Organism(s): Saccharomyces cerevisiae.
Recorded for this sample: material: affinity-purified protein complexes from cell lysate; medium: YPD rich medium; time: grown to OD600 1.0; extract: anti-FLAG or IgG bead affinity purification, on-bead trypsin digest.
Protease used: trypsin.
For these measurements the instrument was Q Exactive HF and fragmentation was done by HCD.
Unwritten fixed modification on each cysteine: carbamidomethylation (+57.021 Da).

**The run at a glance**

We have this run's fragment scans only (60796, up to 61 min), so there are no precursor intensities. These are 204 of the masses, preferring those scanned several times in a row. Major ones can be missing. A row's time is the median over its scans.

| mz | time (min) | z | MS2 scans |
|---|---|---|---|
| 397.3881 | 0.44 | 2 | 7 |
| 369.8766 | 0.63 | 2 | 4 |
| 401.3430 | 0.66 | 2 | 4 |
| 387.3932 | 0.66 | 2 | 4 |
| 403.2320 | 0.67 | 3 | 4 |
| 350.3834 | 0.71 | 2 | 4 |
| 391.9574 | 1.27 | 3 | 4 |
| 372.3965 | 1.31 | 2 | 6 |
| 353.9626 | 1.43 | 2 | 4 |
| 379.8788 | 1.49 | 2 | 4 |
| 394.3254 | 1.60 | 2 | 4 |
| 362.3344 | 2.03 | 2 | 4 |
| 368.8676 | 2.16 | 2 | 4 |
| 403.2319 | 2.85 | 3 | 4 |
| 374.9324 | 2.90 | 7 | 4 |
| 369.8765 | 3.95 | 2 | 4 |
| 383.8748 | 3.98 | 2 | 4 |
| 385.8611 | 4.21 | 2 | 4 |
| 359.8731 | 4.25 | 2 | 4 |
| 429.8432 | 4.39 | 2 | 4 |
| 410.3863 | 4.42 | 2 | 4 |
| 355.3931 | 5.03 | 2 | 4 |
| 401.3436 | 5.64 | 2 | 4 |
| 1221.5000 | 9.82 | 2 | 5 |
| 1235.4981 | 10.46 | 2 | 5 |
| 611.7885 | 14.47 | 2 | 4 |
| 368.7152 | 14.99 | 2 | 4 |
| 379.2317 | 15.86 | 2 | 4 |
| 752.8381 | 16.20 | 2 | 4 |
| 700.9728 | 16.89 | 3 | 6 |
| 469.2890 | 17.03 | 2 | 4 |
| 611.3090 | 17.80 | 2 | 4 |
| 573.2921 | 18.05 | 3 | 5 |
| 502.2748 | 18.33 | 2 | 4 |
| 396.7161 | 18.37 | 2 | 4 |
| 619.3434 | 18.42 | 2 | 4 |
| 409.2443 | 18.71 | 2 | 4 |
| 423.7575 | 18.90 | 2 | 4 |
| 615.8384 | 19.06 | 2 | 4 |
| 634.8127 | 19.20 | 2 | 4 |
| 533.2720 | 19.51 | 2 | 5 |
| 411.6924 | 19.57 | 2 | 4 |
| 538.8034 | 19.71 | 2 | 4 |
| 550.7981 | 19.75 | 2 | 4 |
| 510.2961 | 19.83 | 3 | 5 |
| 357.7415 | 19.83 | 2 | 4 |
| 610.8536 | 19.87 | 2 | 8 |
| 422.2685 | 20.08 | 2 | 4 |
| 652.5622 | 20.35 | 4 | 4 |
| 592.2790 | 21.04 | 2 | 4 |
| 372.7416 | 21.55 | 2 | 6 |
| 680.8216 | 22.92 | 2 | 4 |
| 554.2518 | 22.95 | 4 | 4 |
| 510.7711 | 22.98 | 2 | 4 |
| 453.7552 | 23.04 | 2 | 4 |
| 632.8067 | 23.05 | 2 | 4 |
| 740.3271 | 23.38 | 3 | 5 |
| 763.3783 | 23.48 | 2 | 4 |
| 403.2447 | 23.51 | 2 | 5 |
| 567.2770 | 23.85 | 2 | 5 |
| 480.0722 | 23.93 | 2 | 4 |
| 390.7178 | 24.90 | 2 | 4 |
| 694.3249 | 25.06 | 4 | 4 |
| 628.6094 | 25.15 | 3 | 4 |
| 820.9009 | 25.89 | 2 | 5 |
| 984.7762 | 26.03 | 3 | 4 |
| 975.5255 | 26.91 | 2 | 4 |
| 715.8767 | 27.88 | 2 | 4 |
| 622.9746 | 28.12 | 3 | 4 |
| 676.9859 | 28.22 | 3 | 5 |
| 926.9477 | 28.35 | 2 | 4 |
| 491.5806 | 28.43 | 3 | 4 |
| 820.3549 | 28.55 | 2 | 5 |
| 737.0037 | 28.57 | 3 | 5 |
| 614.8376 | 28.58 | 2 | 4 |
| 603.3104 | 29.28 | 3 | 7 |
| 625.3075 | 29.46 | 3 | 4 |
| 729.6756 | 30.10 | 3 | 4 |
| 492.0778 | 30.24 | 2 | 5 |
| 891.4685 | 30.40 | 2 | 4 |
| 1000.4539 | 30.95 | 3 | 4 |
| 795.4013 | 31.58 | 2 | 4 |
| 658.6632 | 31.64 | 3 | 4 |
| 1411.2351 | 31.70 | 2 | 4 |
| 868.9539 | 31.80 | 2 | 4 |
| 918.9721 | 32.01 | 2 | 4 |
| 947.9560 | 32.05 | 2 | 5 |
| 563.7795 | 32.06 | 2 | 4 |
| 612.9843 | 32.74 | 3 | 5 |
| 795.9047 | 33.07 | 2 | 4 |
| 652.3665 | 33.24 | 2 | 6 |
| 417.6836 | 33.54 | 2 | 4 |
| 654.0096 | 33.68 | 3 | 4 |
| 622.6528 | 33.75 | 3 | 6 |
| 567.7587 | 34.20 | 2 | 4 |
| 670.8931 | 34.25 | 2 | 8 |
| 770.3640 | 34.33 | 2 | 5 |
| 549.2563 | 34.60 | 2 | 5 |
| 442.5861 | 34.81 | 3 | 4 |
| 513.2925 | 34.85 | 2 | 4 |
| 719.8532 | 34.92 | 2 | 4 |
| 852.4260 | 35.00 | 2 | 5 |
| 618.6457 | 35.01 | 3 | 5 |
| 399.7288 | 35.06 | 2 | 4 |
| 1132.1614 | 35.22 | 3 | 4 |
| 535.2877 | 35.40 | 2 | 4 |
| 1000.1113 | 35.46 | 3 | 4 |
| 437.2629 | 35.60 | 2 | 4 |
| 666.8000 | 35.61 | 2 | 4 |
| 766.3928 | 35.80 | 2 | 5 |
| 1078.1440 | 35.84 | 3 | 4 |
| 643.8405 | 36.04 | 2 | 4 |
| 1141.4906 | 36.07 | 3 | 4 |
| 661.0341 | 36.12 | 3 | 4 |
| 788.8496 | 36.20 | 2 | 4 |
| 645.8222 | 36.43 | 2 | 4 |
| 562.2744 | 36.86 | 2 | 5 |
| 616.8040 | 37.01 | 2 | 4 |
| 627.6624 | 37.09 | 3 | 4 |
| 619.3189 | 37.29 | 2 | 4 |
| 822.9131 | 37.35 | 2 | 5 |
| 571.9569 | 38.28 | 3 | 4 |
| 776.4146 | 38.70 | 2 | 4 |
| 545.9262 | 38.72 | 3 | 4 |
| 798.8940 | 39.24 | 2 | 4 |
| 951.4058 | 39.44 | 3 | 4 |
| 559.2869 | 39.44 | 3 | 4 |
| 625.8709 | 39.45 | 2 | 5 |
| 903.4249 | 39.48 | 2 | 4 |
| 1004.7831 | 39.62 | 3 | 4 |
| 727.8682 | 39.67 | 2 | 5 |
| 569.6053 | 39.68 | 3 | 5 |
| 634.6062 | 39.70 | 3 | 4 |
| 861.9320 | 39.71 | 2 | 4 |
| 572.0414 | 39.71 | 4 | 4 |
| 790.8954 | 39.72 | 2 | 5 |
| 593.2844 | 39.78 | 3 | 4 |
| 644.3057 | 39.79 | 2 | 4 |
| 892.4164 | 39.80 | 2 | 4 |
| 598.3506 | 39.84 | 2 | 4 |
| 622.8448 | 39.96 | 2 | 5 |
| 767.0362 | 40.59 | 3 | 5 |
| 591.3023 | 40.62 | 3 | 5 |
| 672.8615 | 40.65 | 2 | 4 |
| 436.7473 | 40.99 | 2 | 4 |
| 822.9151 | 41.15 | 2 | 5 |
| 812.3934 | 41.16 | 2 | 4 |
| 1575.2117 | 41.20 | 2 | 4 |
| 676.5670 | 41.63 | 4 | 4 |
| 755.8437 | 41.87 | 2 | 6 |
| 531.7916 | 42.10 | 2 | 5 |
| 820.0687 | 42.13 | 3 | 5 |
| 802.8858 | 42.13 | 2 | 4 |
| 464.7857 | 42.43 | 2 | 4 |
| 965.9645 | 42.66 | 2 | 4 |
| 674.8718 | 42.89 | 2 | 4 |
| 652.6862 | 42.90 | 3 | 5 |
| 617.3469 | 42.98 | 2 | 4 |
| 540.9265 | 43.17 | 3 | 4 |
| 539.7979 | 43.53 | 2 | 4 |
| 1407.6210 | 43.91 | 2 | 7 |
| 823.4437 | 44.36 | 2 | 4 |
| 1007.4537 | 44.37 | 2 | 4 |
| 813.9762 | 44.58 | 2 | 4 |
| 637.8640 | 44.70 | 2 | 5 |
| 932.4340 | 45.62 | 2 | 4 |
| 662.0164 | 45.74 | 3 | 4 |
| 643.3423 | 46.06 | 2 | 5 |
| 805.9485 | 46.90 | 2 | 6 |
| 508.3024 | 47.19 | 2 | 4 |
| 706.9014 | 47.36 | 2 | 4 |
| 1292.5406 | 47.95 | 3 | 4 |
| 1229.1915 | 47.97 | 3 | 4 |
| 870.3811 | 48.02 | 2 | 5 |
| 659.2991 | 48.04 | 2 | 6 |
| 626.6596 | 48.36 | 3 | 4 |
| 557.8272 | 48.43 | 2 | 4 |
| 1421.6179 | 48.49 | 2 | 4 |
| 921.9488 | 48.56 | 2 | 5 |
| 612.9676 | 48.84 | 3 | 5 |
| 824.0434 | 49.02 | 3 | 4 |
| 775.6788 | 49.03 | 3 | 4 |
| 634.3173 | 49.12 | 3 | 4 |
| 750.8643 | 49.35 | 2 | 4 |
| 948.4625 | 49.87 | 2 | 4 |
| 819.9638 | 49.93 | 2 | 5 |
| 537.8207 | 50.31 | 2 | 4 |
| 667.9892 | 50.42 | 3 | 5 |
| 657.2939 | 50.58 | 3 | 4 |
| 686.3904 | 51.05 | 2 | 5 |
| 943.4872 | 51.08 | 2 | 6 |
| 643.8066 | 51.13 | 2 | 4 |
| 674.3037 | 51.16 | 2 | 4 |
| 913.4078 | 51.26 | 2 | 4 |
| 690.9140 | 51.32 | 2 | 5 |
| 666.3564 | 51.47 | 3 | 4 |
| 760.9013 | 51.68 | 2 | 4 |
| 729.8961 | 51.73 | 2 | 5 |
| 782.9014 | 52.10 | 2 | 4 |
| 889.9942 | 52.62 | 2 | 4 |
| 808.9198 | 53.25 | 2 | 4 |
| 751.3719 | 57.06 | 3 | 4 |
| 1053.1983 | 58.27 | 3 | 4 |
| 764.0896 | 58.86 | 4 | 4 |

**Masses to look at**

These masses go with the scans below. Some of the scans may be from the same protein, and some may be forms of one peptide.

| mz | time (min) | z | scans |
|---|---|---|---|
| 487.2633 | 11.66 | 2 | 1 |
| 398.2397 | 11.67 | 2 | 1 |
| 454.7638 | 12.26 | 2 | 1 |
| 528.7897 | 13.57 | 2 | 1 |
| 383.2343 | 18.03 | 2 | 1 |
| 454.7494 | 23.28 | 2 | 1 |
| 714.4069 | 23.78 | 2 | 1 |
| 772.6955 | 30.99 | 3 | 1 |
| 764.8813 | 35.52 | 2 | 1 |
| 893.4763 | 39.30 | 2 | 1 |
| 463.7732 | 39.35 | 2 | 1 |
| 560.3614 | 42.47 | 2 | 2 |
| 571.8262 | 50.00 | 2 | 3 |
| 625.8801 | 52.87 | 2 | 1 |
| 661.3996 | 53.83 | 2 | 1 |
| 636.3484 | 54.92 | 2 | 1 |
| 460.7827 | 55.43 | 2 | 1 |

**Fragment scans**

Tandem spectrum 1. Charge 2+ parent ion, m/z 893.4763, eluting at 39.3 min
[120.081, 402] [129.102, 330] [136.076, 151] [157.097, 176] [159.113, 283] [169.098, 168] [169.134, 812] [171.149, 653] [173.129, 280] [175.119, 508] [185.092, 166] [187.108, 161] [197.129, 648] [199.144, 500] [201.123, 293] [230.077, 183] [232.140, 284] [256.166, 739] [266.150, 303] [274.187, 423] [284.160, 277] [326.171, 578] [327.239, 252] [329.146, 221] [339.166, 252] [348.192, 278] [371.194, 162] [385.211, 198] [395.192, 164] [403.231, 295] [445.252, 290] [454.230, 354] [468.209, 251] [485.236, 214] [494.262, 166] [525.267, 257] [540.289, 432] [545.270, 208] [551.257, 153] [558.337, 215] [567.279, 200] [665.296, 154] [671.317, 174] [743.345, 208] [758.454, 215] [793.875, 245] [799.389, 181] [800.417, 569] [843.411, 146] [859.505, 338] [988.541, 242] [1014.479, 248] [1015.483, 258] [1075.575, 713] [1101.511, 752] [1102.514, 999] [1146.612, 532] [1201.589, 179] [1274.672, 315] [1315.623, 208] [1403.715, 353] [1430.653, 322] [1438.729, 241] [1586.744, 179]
Marked peaks: 175.119 y1, 232.140 y2, 445.252 y4, 558.337 y5, 758.454 y7, 859.505 y8, 988.541 y9, 1075.575 y10, 1146.612 y11, 1274.672 y12, 1403.715 y13, 800.417 y15++, 187.108 b2, 284.160 b3, 169.098 b2-H2O, 266.150 b3-H2O, 494.262 b5-H2O, 159.113 a2, 256.166 a3, 326.171 PVE internal, 329.146 EQA internal, 454.230 PVEQ internal, 525.267 PVEQA internal
ID: SVPVEQASETSLLNVGR, 90%
Protein: Phosphoribosylaminoimidazole carboxylase (ADE2, P21264)

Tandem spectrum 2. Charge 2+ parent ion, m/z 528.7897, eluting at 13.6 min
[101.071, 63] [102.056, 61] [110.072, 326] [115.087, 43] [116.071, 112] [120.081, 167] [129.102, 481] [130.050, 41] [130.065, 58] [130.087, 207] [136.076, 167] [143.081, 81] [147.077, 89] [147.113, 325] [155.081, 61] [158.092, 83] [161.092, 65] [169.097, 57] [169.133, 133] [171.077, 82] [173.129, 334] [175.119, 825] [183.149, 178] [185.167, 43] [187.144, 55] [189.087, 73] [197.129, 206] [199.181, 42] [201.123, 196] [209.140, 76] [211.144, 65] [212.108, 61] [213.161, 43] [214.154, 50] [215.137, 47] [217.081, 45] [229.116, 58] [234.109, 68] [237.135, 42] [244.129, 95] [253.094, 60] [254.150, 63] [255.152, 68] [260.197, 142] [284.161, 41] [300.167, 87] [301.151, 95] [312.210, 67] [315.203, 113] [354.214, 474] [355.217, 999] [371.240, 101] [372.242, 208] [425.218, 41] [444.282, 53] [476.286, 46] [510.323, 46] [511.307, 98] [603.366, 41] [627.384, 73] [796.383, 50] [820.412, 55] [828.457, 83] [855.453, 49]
Marked peaks: 147.113 y1, 260.197 y2, 603.366 y5, 855.453 y7, 201.123 b2, 796.383 b7, 129.102 y1-H2O, 130.087 y1-NH3, 173.129 a2, 102.056 immonium E, 110.072 immonium H
ID: SLDHTLELK isolated at M+1, 60%
Protein: EKC/KEOPS complex subunit PCC1 (PCC1, Q3E833), if the peptide is right

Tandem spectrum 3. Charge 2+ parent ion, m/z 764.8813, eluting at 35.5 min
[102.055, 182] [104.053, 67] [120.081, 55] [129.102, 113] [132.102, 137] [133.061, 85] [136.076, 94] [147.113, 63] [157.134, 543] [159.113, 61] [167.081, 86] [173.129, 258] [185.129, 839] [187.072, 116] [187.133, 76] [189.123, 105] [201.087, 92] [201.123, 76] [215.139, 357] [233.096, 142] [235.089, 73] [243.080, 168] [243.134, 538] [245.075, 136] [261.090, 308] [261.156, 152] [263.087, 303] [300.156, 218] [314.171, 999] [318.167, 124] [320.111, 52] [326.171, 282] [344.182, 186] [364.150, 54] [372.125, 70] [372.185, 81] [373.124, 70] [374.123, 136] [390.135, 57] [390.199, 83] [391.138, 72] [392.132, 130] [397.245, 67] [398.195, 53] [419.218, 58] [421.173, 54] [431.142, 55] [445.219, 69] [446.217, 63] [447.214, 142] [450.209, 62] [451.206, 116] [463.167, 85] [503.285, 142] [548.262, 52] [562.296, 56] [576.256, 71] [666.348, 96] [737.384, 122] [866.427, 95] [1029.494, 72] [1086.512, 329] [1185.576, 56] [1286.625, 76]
Marked peaks: 147.113 y1, 261.156 y2, 390.199 y3, 503.285 y4, 666.348 y5, 737.384 y6, 866.427 y7, 1029.494 y8, 1086.512 y9, 1185.576 y10, 1286.625 y11, 243.134 b2, 344.182 b3, 129.102 y1-H2O, 372.185 y3-H2O, 326.171 b3-H2O, 215.139 a2, 364.150 YEA internal, 421.173 GYEA internal, 102.055 immonium E, 136.076 immonium Y
ID: LETVGYEAYLENK, 99%
Protein: Phosphoribosylaminoimidazole carboxylase (ADE2, P21264)

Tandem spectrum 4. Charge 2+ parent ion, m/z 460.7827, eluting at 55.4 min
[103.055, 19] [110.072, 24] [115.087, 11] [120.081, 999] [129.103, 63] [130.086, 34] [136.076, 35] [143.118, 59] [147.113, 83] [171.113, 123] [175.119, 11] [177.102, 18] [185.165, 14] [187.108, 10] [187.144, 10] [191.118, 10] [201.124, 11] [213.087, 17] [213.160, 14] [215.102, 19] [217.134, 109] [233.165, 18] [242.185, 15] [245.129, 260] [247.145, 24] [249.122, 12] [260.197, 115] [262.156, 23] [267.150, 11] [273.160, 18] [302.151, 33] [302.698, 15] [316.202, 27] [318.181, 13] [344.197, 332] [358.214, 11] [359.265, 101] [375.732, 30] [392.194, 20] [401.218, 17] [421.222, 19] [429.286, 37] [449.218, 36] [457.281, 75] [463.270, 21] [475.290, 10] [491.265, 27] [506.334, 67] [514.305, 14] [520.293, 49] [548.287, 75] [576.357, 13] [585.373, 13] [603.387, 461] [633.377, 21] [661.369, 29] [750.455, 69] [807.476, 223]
Marked peaks: 147.113 y1, 260.197 y2, 359.265 y3, 506.334 y4, 603.387 y5, 750.455 y6, 375.732 y6++, 807.476 y7, 171.113 b2, 318.181 b3, 661.369 b6, 129.103 y1-H2O, 130.086 y1-NH3, 242.185 y2-H2O, 143.118 a2, 633.377 a6, 185.165 VL-CO internal, 213.160 VL internal, 217.134 FP-CO internal, 245.129 FP internal, 247.145 FV internal, 302.151 GFP internal, 344.197 PFV internal, 449.218 GFPF internal, 457.281 PFVL internal, 491.265 FPFV internal, 120.081 immonium F
ID: LGFPFVLK, 99%
Protein: Phosphoribosylaminoimidazole carboxylase (ADE2, P21264)

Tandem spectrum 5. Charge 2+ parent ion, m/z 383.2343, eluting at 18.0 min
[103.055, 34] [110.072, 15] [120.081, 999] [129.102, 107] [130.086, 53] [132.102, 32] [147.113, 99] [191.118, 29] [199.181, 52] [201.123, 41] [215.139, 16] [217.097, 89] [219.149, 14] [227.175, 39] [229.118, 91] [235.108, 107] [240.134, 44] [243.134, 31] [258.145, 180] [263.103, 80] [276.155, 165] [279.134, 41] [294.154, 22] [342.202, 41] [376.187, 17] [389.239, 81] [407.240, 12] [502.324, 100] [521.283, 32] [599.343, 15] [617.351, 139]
Marked peaks: 132.102 y1, 294.154 b3, 407.240 b4, 521.283 b5, 227.175 y2-H2O, 342.202 y3-NH3, 617.351 b6-NH3, 129.102 a2, 110.072 immonium H
ID: VGHINII, 70%
Protein: Phosphoribosylaminoimidazole carboxylase (ADE2, P21264), if the peptide is right

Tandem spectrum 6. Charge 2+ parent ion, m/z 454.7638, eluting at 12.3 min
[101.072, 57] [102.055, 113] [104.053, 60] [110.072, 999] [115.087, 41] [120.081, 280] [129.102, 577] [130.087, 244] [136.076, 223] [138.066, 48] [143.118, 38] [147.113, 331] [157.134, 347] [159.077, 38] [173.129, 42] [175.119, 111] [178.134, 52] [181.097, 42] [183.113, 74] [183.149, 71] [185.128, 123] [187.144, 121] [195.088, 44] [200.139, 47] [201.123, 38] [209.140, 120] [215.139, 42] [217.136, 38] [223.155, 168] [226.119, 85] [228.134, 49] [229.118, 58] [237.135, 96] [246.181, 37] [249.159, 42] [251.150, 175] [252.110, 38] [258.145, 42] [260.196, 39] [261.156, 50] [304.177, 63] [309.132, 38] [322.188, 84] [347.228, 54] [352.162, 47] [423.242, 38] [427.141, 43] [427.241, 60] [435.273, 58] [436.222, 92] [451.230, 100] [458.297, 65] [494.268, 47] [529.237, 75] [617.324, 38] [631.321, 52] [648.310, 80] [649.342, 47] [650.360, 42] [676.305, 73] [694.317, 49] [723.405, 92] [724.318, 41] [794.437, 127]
Marked peaks: 147.113 y1, 260.196 y2, 458.297 y4, 237.135 b2, 352.162 b3, 451.230 b4, 226.119 b4++, 129.102 y1-H2O, 130.087 y1-NH3, 631.321 b6-H2O, 209.140 a2, 110.072 immonium H
ID: HVDVPTLK, 95%
Protein: Phosphoribosylaminoimidazole carboxylase (ADE2, P21264)

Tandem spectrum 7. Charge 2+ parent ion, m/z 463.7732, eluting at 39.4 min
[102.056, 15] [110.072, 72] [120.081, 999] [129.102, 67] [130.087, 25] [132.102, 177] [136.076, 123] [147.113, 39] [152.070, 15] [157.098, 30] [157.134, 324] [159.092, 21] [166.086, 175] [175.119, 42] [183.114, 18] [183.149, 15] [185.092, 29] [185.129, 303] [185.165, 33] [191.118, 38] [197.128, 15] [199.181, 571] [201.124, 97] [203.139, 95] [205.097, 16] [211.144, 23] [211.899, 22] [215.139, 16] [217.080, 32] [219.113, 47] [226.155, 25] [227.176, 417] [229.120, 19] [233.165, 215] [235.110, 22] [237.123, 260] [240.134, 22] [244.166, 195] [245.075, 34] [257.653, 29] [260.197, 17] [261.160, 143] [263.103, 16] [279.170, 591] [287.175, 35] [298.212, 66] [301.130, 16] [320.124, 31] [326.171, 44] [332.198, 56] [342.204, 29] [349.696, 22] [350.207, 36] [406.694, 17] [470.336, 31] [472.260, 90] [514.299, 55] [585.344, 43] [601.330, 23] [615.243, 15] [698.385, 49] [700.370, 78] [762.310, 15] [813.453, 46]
Marked peaks: 147.113 y1, 244.166 y2, 472.260 y4, 585.344 y5, 700.370 y6, 813.453 y7, 227.176 b2, 342.204 b3, 129.102 y1-H2O, 130.087 y1-NH3, 226.155 y2-H2O, 199.181 a2, 326.171 DLP internal
ID: ILDLPMPK, 99%
Protein: Phosphoribosylaminoimidazole carboxylase (ADE2, P21264)

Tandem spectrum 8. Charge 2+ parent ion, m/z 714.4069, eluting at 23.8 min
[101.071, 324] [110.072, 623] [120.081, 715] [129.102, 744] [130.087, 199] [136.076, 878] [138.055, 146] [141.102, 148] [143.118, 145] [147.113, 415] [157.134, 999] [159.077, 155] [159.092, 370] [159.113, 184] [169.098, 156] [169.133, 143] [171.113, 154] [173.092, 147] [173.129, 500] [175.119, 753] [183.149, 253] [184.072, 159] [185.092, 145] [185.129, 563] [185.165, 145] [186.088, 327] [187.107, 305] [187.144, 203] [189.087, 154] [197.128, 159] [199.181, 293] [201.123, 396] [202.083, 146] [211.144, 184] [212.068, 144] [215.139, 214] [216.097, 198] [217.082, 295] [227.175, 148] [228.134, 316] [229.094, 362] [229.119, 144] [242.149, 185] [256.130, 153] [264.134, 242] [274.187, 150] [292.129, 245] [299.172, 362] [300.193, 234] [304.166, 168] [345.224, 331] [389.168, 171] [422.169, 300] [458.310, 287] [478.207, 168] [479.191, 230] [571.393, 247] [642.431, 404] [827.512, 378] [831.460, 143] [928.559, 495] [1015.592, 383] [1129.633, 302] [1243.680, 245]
Marked peaks: 175.119 y1, 274.187 y2, 345.224 y3, 458.310 y4, 571.393 y5, 642.431 y6, 827.512 y8, 928.559 y9, 1015.592 y10, 1129.633 y11, 1243.680 y12, 185.129 b2, 299.172 b3, 157.134 a2
ID: AINNSTNAALLAVR, 90%
Protein: Phosphoribosylaminoimidazole carboxylase (ADE2, P21264)

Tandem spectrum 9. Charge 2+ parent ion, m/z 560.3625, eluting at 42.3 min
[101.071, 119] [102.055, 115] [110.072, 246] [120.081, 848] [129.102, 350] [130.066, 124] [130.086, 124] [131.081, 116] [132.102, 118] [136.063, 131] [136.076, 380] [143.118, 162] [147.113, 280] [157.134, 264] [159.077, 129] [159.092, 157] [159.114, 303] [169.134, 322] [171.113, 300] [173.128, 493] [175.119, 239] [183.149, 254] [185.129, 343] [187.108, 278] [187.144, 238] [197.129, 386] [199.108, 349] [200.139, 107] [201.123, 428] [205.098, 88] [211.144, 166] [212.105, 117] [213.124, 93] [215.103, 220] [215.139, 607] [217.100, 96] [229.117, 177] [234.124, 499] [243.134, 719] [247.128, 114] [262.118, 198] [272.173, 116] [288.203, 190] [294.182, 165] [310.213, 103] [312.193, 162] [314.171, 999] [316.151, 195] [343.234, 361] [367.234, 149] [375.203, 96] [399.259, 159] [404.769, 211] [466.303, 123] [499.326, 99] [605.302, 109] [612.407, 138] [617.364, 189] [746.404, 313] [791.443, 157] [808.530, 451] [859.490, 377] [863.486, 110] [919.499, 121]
Marked peaks: 147.113 y1, 343.234 y3, 499.326 y5, 612.407 y6, 808.530 y8, 404.769 y8++, 199.108 b2, 312.193 b3, 129.102 y1-H2O, 130.086 y1-NH3, 294.182 b3-H2O, 171.113 a2
ID: TPLPVIGVPVK, 99%
Protein: Phosphoribosylaminoimidazole carboxylase (ADE2, P21264)

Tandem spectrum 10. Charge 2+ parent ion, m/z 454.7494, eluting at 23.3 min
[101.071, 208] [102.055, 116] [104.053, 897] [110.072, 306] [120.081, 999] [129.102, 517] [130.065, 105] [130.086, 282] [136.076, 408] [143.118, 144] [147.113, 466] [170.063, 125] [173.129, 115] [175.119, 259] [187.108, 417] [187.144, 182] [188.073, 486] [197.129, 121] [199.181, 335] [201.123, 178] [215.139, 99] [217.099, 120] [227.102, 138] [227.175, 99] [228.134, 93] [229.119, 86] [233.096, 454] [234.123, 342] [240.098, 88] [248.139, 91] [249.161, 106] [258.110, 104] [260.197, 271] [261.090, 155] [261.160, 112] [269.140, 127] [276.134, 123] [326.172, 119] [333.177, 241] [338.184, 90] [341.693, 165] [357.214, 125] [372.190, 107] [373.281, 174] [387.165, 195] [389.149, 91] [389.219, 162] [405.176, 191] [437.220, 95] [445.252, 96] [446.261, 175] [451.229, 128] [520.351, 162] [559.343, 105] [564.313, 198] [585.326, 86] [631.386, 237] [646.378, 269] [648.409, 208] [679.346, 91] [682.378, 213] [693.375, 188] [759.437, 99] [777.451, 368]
Marked peaks: 147.113 y1, 260.197 y2, 373.281 y3, 520.351 y4, 648.409 y5, 777.451 y6, 261.090 b2, 389.149 b3, 129.102 y1-H2O, 130.086 y1-NH3, 631.386 y5-NH3, 759.437 y6-H2O, 233.096 a2, 387.165 EQF-H2O internal, 389.219 QFL internal, 405.176 EQF internal, 101.071 immonium Q, 102.055 immonium E, 104.053 immonium M, 120.081 immonium F
ID: MEQFLLK, 99%
Protein: Phosphoribosylaminoimidazole carboxylase (ADE2, P21264)

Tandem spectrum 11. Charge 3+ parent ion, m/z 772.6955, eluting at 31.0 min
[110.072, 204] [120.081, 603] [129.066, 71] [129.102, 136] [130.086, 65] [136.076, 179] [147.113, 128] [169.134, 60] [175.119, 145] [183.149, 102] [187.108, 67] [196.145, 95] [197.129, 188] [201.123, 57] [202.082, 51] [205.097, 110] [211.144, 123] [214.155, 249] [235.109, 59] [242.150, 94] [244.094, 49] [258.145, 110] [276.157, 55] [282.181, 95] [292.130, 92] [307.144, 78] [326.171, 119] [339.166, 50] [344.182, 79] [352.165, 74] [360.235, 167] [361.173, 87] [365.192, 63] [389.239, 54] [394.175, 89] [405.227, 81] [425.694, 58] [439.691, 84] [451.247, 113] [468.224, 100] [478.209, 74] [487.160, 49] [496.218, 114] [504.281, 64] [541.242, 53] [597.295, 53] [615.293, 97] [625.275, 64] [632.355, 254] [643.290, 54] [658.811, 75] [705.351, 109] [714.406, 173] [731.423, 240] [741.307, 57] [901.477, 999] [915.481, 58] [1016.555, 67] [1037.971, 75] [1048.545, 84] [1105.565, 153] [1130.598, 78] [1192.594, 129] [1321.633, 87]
Marked peaks: 147.113 y1, 276.157 y2, 389.239 y3, 714.406 y6, 915.481 y8, 1321.633 y12, 1037.971 y19++, 242.150 b2, 129.102 y1-H2O, 130.086 y1-NH3, 258.145 y2-H2O, 439.691 b8-H2O++, 214.155 a2, 292.130 GSF internal, 326.171 PLD internal, 352.165 DHV internal, 110.072 immonium H, 120.081 immonium F
ID: QISNSNDHVN[+0.9840]GSFSNPLDIEK, 85%
Protein: Phosphoribosylaminoimidazole carboxylase (ADE2, P21264)

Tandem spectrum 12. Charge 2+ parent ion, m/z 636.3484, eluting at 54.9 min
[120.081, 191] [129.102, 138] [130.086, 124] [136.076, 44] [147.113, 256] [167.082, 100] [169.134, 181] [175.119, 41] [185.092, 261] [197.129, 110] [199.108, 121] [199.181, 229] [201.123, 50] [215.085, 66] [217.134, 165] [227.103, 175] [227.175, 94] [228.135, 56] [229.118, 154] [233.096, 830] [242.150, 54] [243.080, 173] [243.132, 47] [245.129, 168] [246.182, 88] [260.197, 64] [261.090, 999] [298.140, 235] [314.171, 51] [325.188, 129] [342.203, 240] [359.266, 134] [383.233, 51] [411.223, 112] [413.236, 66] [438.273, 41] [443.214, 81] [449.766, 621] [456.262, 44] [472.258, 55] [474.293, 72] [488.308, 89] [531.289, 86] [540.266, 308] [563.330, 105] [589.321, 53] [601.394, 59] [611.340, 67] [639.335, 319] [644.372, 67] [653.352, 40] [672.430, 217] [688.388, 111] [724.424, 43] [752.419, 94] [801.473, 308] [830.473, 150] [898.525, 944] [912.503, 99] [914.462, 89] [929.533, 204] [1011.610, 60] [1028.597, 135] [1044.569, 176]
Marked peaks: 147.113 y1, 260.197 y2, 359.266 y3, 488.308 y4, 601.394 y5, 672.430 y6, 801.473 y7, 898.525 y8, 449.766 y8++, 1011.610 y9, 261.090 b2, 129.102 y1-H2O, 130.086 y1-NH3, 243.080 b2-H2O, 233.096 a2, 199.108 PE-CO internal, 201.123 EV-CO internal, 227.103 PE internal, 229.118 EV internal, 243.132 LE internal, 298.140 PEA internal, 314.171 EAL internal, 342.203 LEV internal, 411.223 IPEA internal, 443.214 EALE internal, 540.266 PEALE internal, 639.335 PEALEV internal
ID: EMIPEALEVLK, 99%
Protein: Phosphoribosylaminoimidazole carboxylase (ADE2, P21264)

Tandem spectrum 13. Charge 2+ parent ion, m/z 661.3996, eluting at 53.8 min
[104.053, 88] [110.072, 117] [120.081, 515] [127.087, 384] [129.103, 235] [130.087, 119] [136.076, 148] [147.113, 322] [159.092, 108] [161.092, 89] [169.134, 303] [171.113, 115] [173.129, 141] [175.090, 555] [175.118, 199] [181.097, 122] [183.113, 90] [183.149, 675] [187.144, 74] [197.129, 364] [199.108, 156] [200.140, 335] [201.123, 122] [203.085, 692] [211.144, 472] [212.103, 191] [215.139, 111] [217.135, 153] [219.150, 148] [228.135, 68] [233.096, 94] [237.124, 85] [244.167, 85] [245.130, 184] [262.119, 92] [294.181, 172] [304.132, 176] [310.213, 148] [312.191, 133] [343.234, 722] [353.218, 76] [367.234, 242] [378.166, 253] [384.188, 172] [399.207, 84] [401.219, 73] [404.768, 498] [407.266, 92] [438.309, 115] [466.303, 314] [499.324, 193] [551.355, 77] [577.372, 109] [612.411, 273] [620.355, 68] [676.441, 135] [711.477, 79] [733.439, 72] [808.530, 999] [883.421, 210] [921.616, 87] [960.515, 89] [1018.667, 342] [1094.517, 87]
Compared with scan 9, the neutral mass is about 202.07 Da heavier. Shared peaks include scan 9's y1, y3, y5, y6, y8 and y8++.
Marked peaks: 147.113 y1, 343.234 y3, 499.324 y5, 612.411 y6, 711.477 y7, 808.530 y8, 404.768 y8++, 921.616 y9, 1018.667 y10, 203.085 b2, 304.132 b3, 129.103 y1-H2O, 130.087 y1-NH3, 551.355 y11-H2O++, 175.090 a2, 294.181 TPL-H2O internal, 310.213 LPV internal, 312.191 TPL internal, 353.218 GVPV internal, 367.234 PVIG internal, 407.266 PLPV internal, 466.303 PVIGV internal, 577.372 PLPVIG internal, 104.053 immonium M
ID: AMTPLPVIGVPVK, 99%
Protein: Phosphoribosylaminoimidazole carboxylase (ADE2, P21264)

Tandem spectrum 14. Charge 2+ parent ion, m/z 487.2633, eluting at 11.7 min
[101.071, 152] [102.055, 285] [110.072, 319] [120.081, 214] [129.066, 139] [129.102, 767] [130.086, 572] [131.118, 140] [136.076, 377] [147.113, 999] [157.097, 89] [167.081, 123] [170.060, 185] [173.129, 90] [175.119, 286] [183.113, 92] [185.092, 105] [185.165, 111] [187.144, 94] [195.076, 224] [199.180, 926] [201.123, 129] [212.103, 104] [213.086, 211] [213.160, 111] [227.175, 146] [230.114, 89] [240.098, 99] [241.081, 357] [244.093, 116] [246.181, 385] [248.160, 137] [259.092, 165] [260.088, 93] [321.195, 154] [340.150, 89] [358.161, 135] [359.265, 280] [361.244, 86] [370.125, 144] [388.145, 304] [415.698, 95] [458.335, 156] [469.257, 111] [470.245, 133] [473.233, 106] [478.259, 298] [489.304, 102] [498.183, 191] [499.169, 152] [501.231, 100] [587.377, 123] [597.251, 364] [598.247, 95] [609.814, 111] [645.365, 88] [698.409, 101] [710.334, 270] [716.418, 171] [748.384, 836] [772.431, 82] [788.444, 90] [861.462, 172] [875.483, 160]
Marked peaks: 147.113 y1, 246.181 y2, 359.265 y3, 458.335 y4, 587.377 y5, 716.418 y6, 129.102 y1-H2O, 130.086 y1-NH3, 698.409 y6-H2O, 240.098 b2-H2O, 241.081 b2-NH3, 370.125 b3-NH3, 498.183 b4-H2O, 499.169 b4-NH3, 597.251 b5-H2O, 710.334 b6-H2O, 101.071 a1, 230.114 a2, 478.259 precursor-H2O++, 340.150 EEV-H2O internal, 358.161 EEV internal, 102.055 immonium E
ID: QEEEVLVK, 99%
Protein: Phosphoribosylaminoimidazole carboxylase (ADE2, P21264)

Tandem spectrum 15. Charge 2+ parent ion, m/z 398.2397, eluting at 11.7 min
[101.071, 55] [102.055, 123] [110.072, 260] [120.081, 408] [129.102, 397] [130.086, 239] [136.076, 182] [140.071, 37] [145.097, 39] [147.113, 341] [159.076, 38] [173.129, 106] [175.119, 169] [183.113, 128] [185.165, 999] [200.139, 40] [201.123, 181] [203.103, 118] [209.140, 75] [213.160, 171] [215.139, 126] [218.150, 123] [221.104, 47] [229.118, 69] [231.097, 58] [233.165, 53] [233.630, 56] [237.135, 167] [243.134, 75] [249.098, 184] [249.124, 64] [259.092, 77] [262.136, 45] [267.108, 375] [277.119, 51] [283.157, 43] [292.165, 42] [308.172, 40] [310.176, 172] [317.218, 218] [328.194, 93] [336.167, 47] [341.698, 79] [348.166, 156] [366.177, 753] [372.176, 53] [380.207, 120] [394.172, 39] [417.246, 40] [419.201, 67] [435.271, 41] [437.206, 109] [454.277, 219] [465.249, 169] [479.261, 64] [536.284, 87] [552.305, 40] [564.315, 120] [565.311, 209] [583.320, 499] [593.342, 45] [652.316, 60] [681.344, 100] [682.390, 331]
Marked peaks: 147.113 y1, 218.150 y2, 317.218 y3, 454.277 y4, 682.390 y6, 341.698 y6++, 243.134 b2, 479.261 b4, 129.102 y1-H2O, 130.086 y1-NH3, 200.139 y2-H2O, 201.123 y2-NH3, 215.139 a2, 308.172 HVA internal, 348.166 EVH-H2O internal, 366.177 EVH internal, 465.249 EVHV internal, 102.055 immonium E, 110.072 immonium H
ID: LEVHVAK, 99%
Protein: RNA exonuclease 3 (REX3, Q12090)

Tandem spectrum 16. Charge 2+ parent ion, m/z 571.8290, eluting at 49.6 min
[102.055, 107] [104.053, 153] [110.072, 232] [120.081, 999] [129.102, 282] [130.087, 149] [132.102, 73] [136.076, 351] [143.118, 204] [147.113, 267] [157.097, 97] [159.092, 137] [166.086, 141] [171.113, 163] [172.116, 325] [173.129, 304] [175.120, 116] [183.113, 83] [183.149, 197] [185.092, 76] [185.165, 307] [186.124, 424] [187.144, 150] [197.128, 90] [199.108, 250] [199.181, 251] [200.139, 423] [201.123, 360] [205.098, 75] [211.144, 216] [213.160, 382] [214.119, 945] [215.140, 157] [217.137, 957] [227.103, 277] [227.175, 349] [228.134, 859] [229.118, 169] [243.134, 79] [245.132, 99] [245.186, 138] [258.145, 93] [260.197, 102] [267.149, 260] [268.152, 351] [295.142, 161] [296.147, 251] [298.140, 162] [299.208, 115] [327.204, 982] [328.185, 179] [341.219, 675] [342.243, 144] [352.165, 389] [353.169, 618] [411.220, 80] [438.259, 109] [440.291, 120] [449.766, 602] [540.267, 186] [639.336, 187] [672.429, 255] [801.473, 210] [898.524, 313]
Relative to scan 12, the neutral mass is about 129.04 Da lighter. Recurring here: scan 12's y1, y2, y6, y7, y8 and y8++.
Marked peaks: 147.113 y1, 260.197 y2, 672.429 y6, 801.473 y7, 898.524 y8, 449.766 y8++, 245.132 b2, 129.102 y1-H2O, 130.087 y1-NH3, 217.137 a2, 102.055 immonium E, 104.053 immonium M
ID: MIPEALEVLK, 80%
Protein: Phosphoribosylaminoimidazole carboxylase (ADE2, P21264), if the peptide is right

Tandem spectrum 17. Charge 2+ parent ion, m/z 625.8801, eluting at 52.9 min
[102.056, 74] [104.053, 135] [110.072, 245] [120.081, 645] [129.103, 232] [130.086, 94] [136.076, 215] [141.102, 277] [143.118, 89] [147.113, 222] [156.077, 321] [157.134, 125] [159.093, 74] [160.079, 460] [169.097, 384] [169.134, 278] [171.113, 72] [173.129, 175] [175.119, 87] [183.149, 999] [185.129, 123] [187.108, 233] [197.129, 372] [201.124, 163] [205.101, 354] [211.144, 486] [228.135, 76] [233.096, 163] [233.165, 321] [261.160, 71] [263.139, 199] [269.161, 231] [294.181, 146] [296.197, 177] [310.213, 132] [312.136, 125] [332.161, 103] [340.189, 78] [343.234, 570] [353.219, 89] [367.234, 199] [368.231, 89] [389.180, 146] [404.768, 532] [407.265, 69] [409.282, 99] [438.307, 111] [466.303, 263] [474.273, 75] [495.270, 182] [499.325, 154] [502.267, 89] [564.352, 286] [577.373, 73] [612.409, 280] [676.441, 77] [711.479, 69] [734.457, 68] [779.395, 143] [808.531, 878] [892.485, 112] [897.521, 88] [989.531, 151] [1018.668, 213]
Compared with scan 13, the neutral mass is about 71.04 Da lighter. Shared peaks include scan 13's y1, y3, y5, y6, y7, y8, y8++ and y10. Shifted by that mass: that scan's b3 to 233.096 (b2 here).
Marked peaks: 147.113 y1, 343.234 y3, 499.325 y5, 612.409 y6, 711.479 y7, 808.531 y8, 404.768 y8++, 1018.668 y10, 233.096 b2, 129.103 y1-H2O, 130.086 y1-NH3, 312.136 b3-H2O, 205.101 a2, 296.197 VPV internal, 310.213 LPV internal, 353.219 GVPV internal, 367.234 PVIG internal, 407.265 PLPV internal, 466.303 PVIGV internal, 577.373 PLPVIG internal, 104.053 immonium M
ID: MTPLPVIGVPVK, 99%
Protein: Phosphoribosylaminoimidazole carboxylase (ADE2, P21264)

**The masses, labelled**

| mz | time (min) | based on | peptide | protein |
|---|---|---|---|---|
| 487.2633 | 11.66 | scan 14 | QEEEVLVK | ADE2 |
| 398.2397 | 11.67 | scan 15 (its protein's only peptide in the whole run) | LEVHVAK | REX3 (rests on one peptide) |
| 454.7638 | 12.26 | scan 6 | HVDVPTLK | ADE2 |
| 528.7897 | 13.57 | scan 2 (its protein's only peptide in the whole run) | SLDHTLELK isolated at M+1 (uncertain) | PCC1, if the peptide is right (rests on one peptide) |
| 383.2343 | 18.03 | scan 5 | VGHINII (uncertain) | ADE2, if the peptide is right |
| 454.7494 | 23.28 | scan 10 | MEQFLLK | ADE2 |
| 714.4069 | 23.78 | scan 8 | AINNSTNAALLAVR | ADE2 |
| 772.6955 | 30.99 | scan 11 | QISNSNDHVN[+0.9840]GSFSNPLDIEK | ADE2 |
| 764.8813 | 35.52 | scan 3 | LETVGYEAYLENK | ADE2 |
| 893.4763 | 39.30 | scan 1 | SVPVEQASETSLLNVGR | ADE2 |
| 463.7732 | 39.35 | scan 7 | ILDLPMPK | ADE2 |
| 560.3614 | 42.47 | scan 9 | TPLPVIGVPVK | ADE2 |
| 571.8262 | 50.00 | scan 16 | MIPEALEVLK (uncertain) | ADE2, if the peptide is right |
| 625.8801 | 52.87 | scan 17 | MTPLPVIGVPVK | ADE2 |
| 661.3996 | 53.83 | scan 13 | AMTPLPVIGVPVK | ADE2 |
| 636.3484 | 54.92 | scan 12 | EMIPEALEVLK | ADE2 |
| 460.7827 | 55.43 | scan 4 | LGFPFVLK | ADE2 |

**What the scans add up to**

- Scans 1, 3, 4, 6, 7, 8, 9, 10, 11, 12, 13, 14 and 17: 13 peptides of Phosphoribosylaminoimidazole carboxylase (ADE2, P21264). These scans cover residues 41-61, 75-82, 123-139, 141-148, 166-176, 297-304, 477-489, 515-528, 541-555 and 559-571 of its 571 residues. Scans 5 and 16 may belong here too.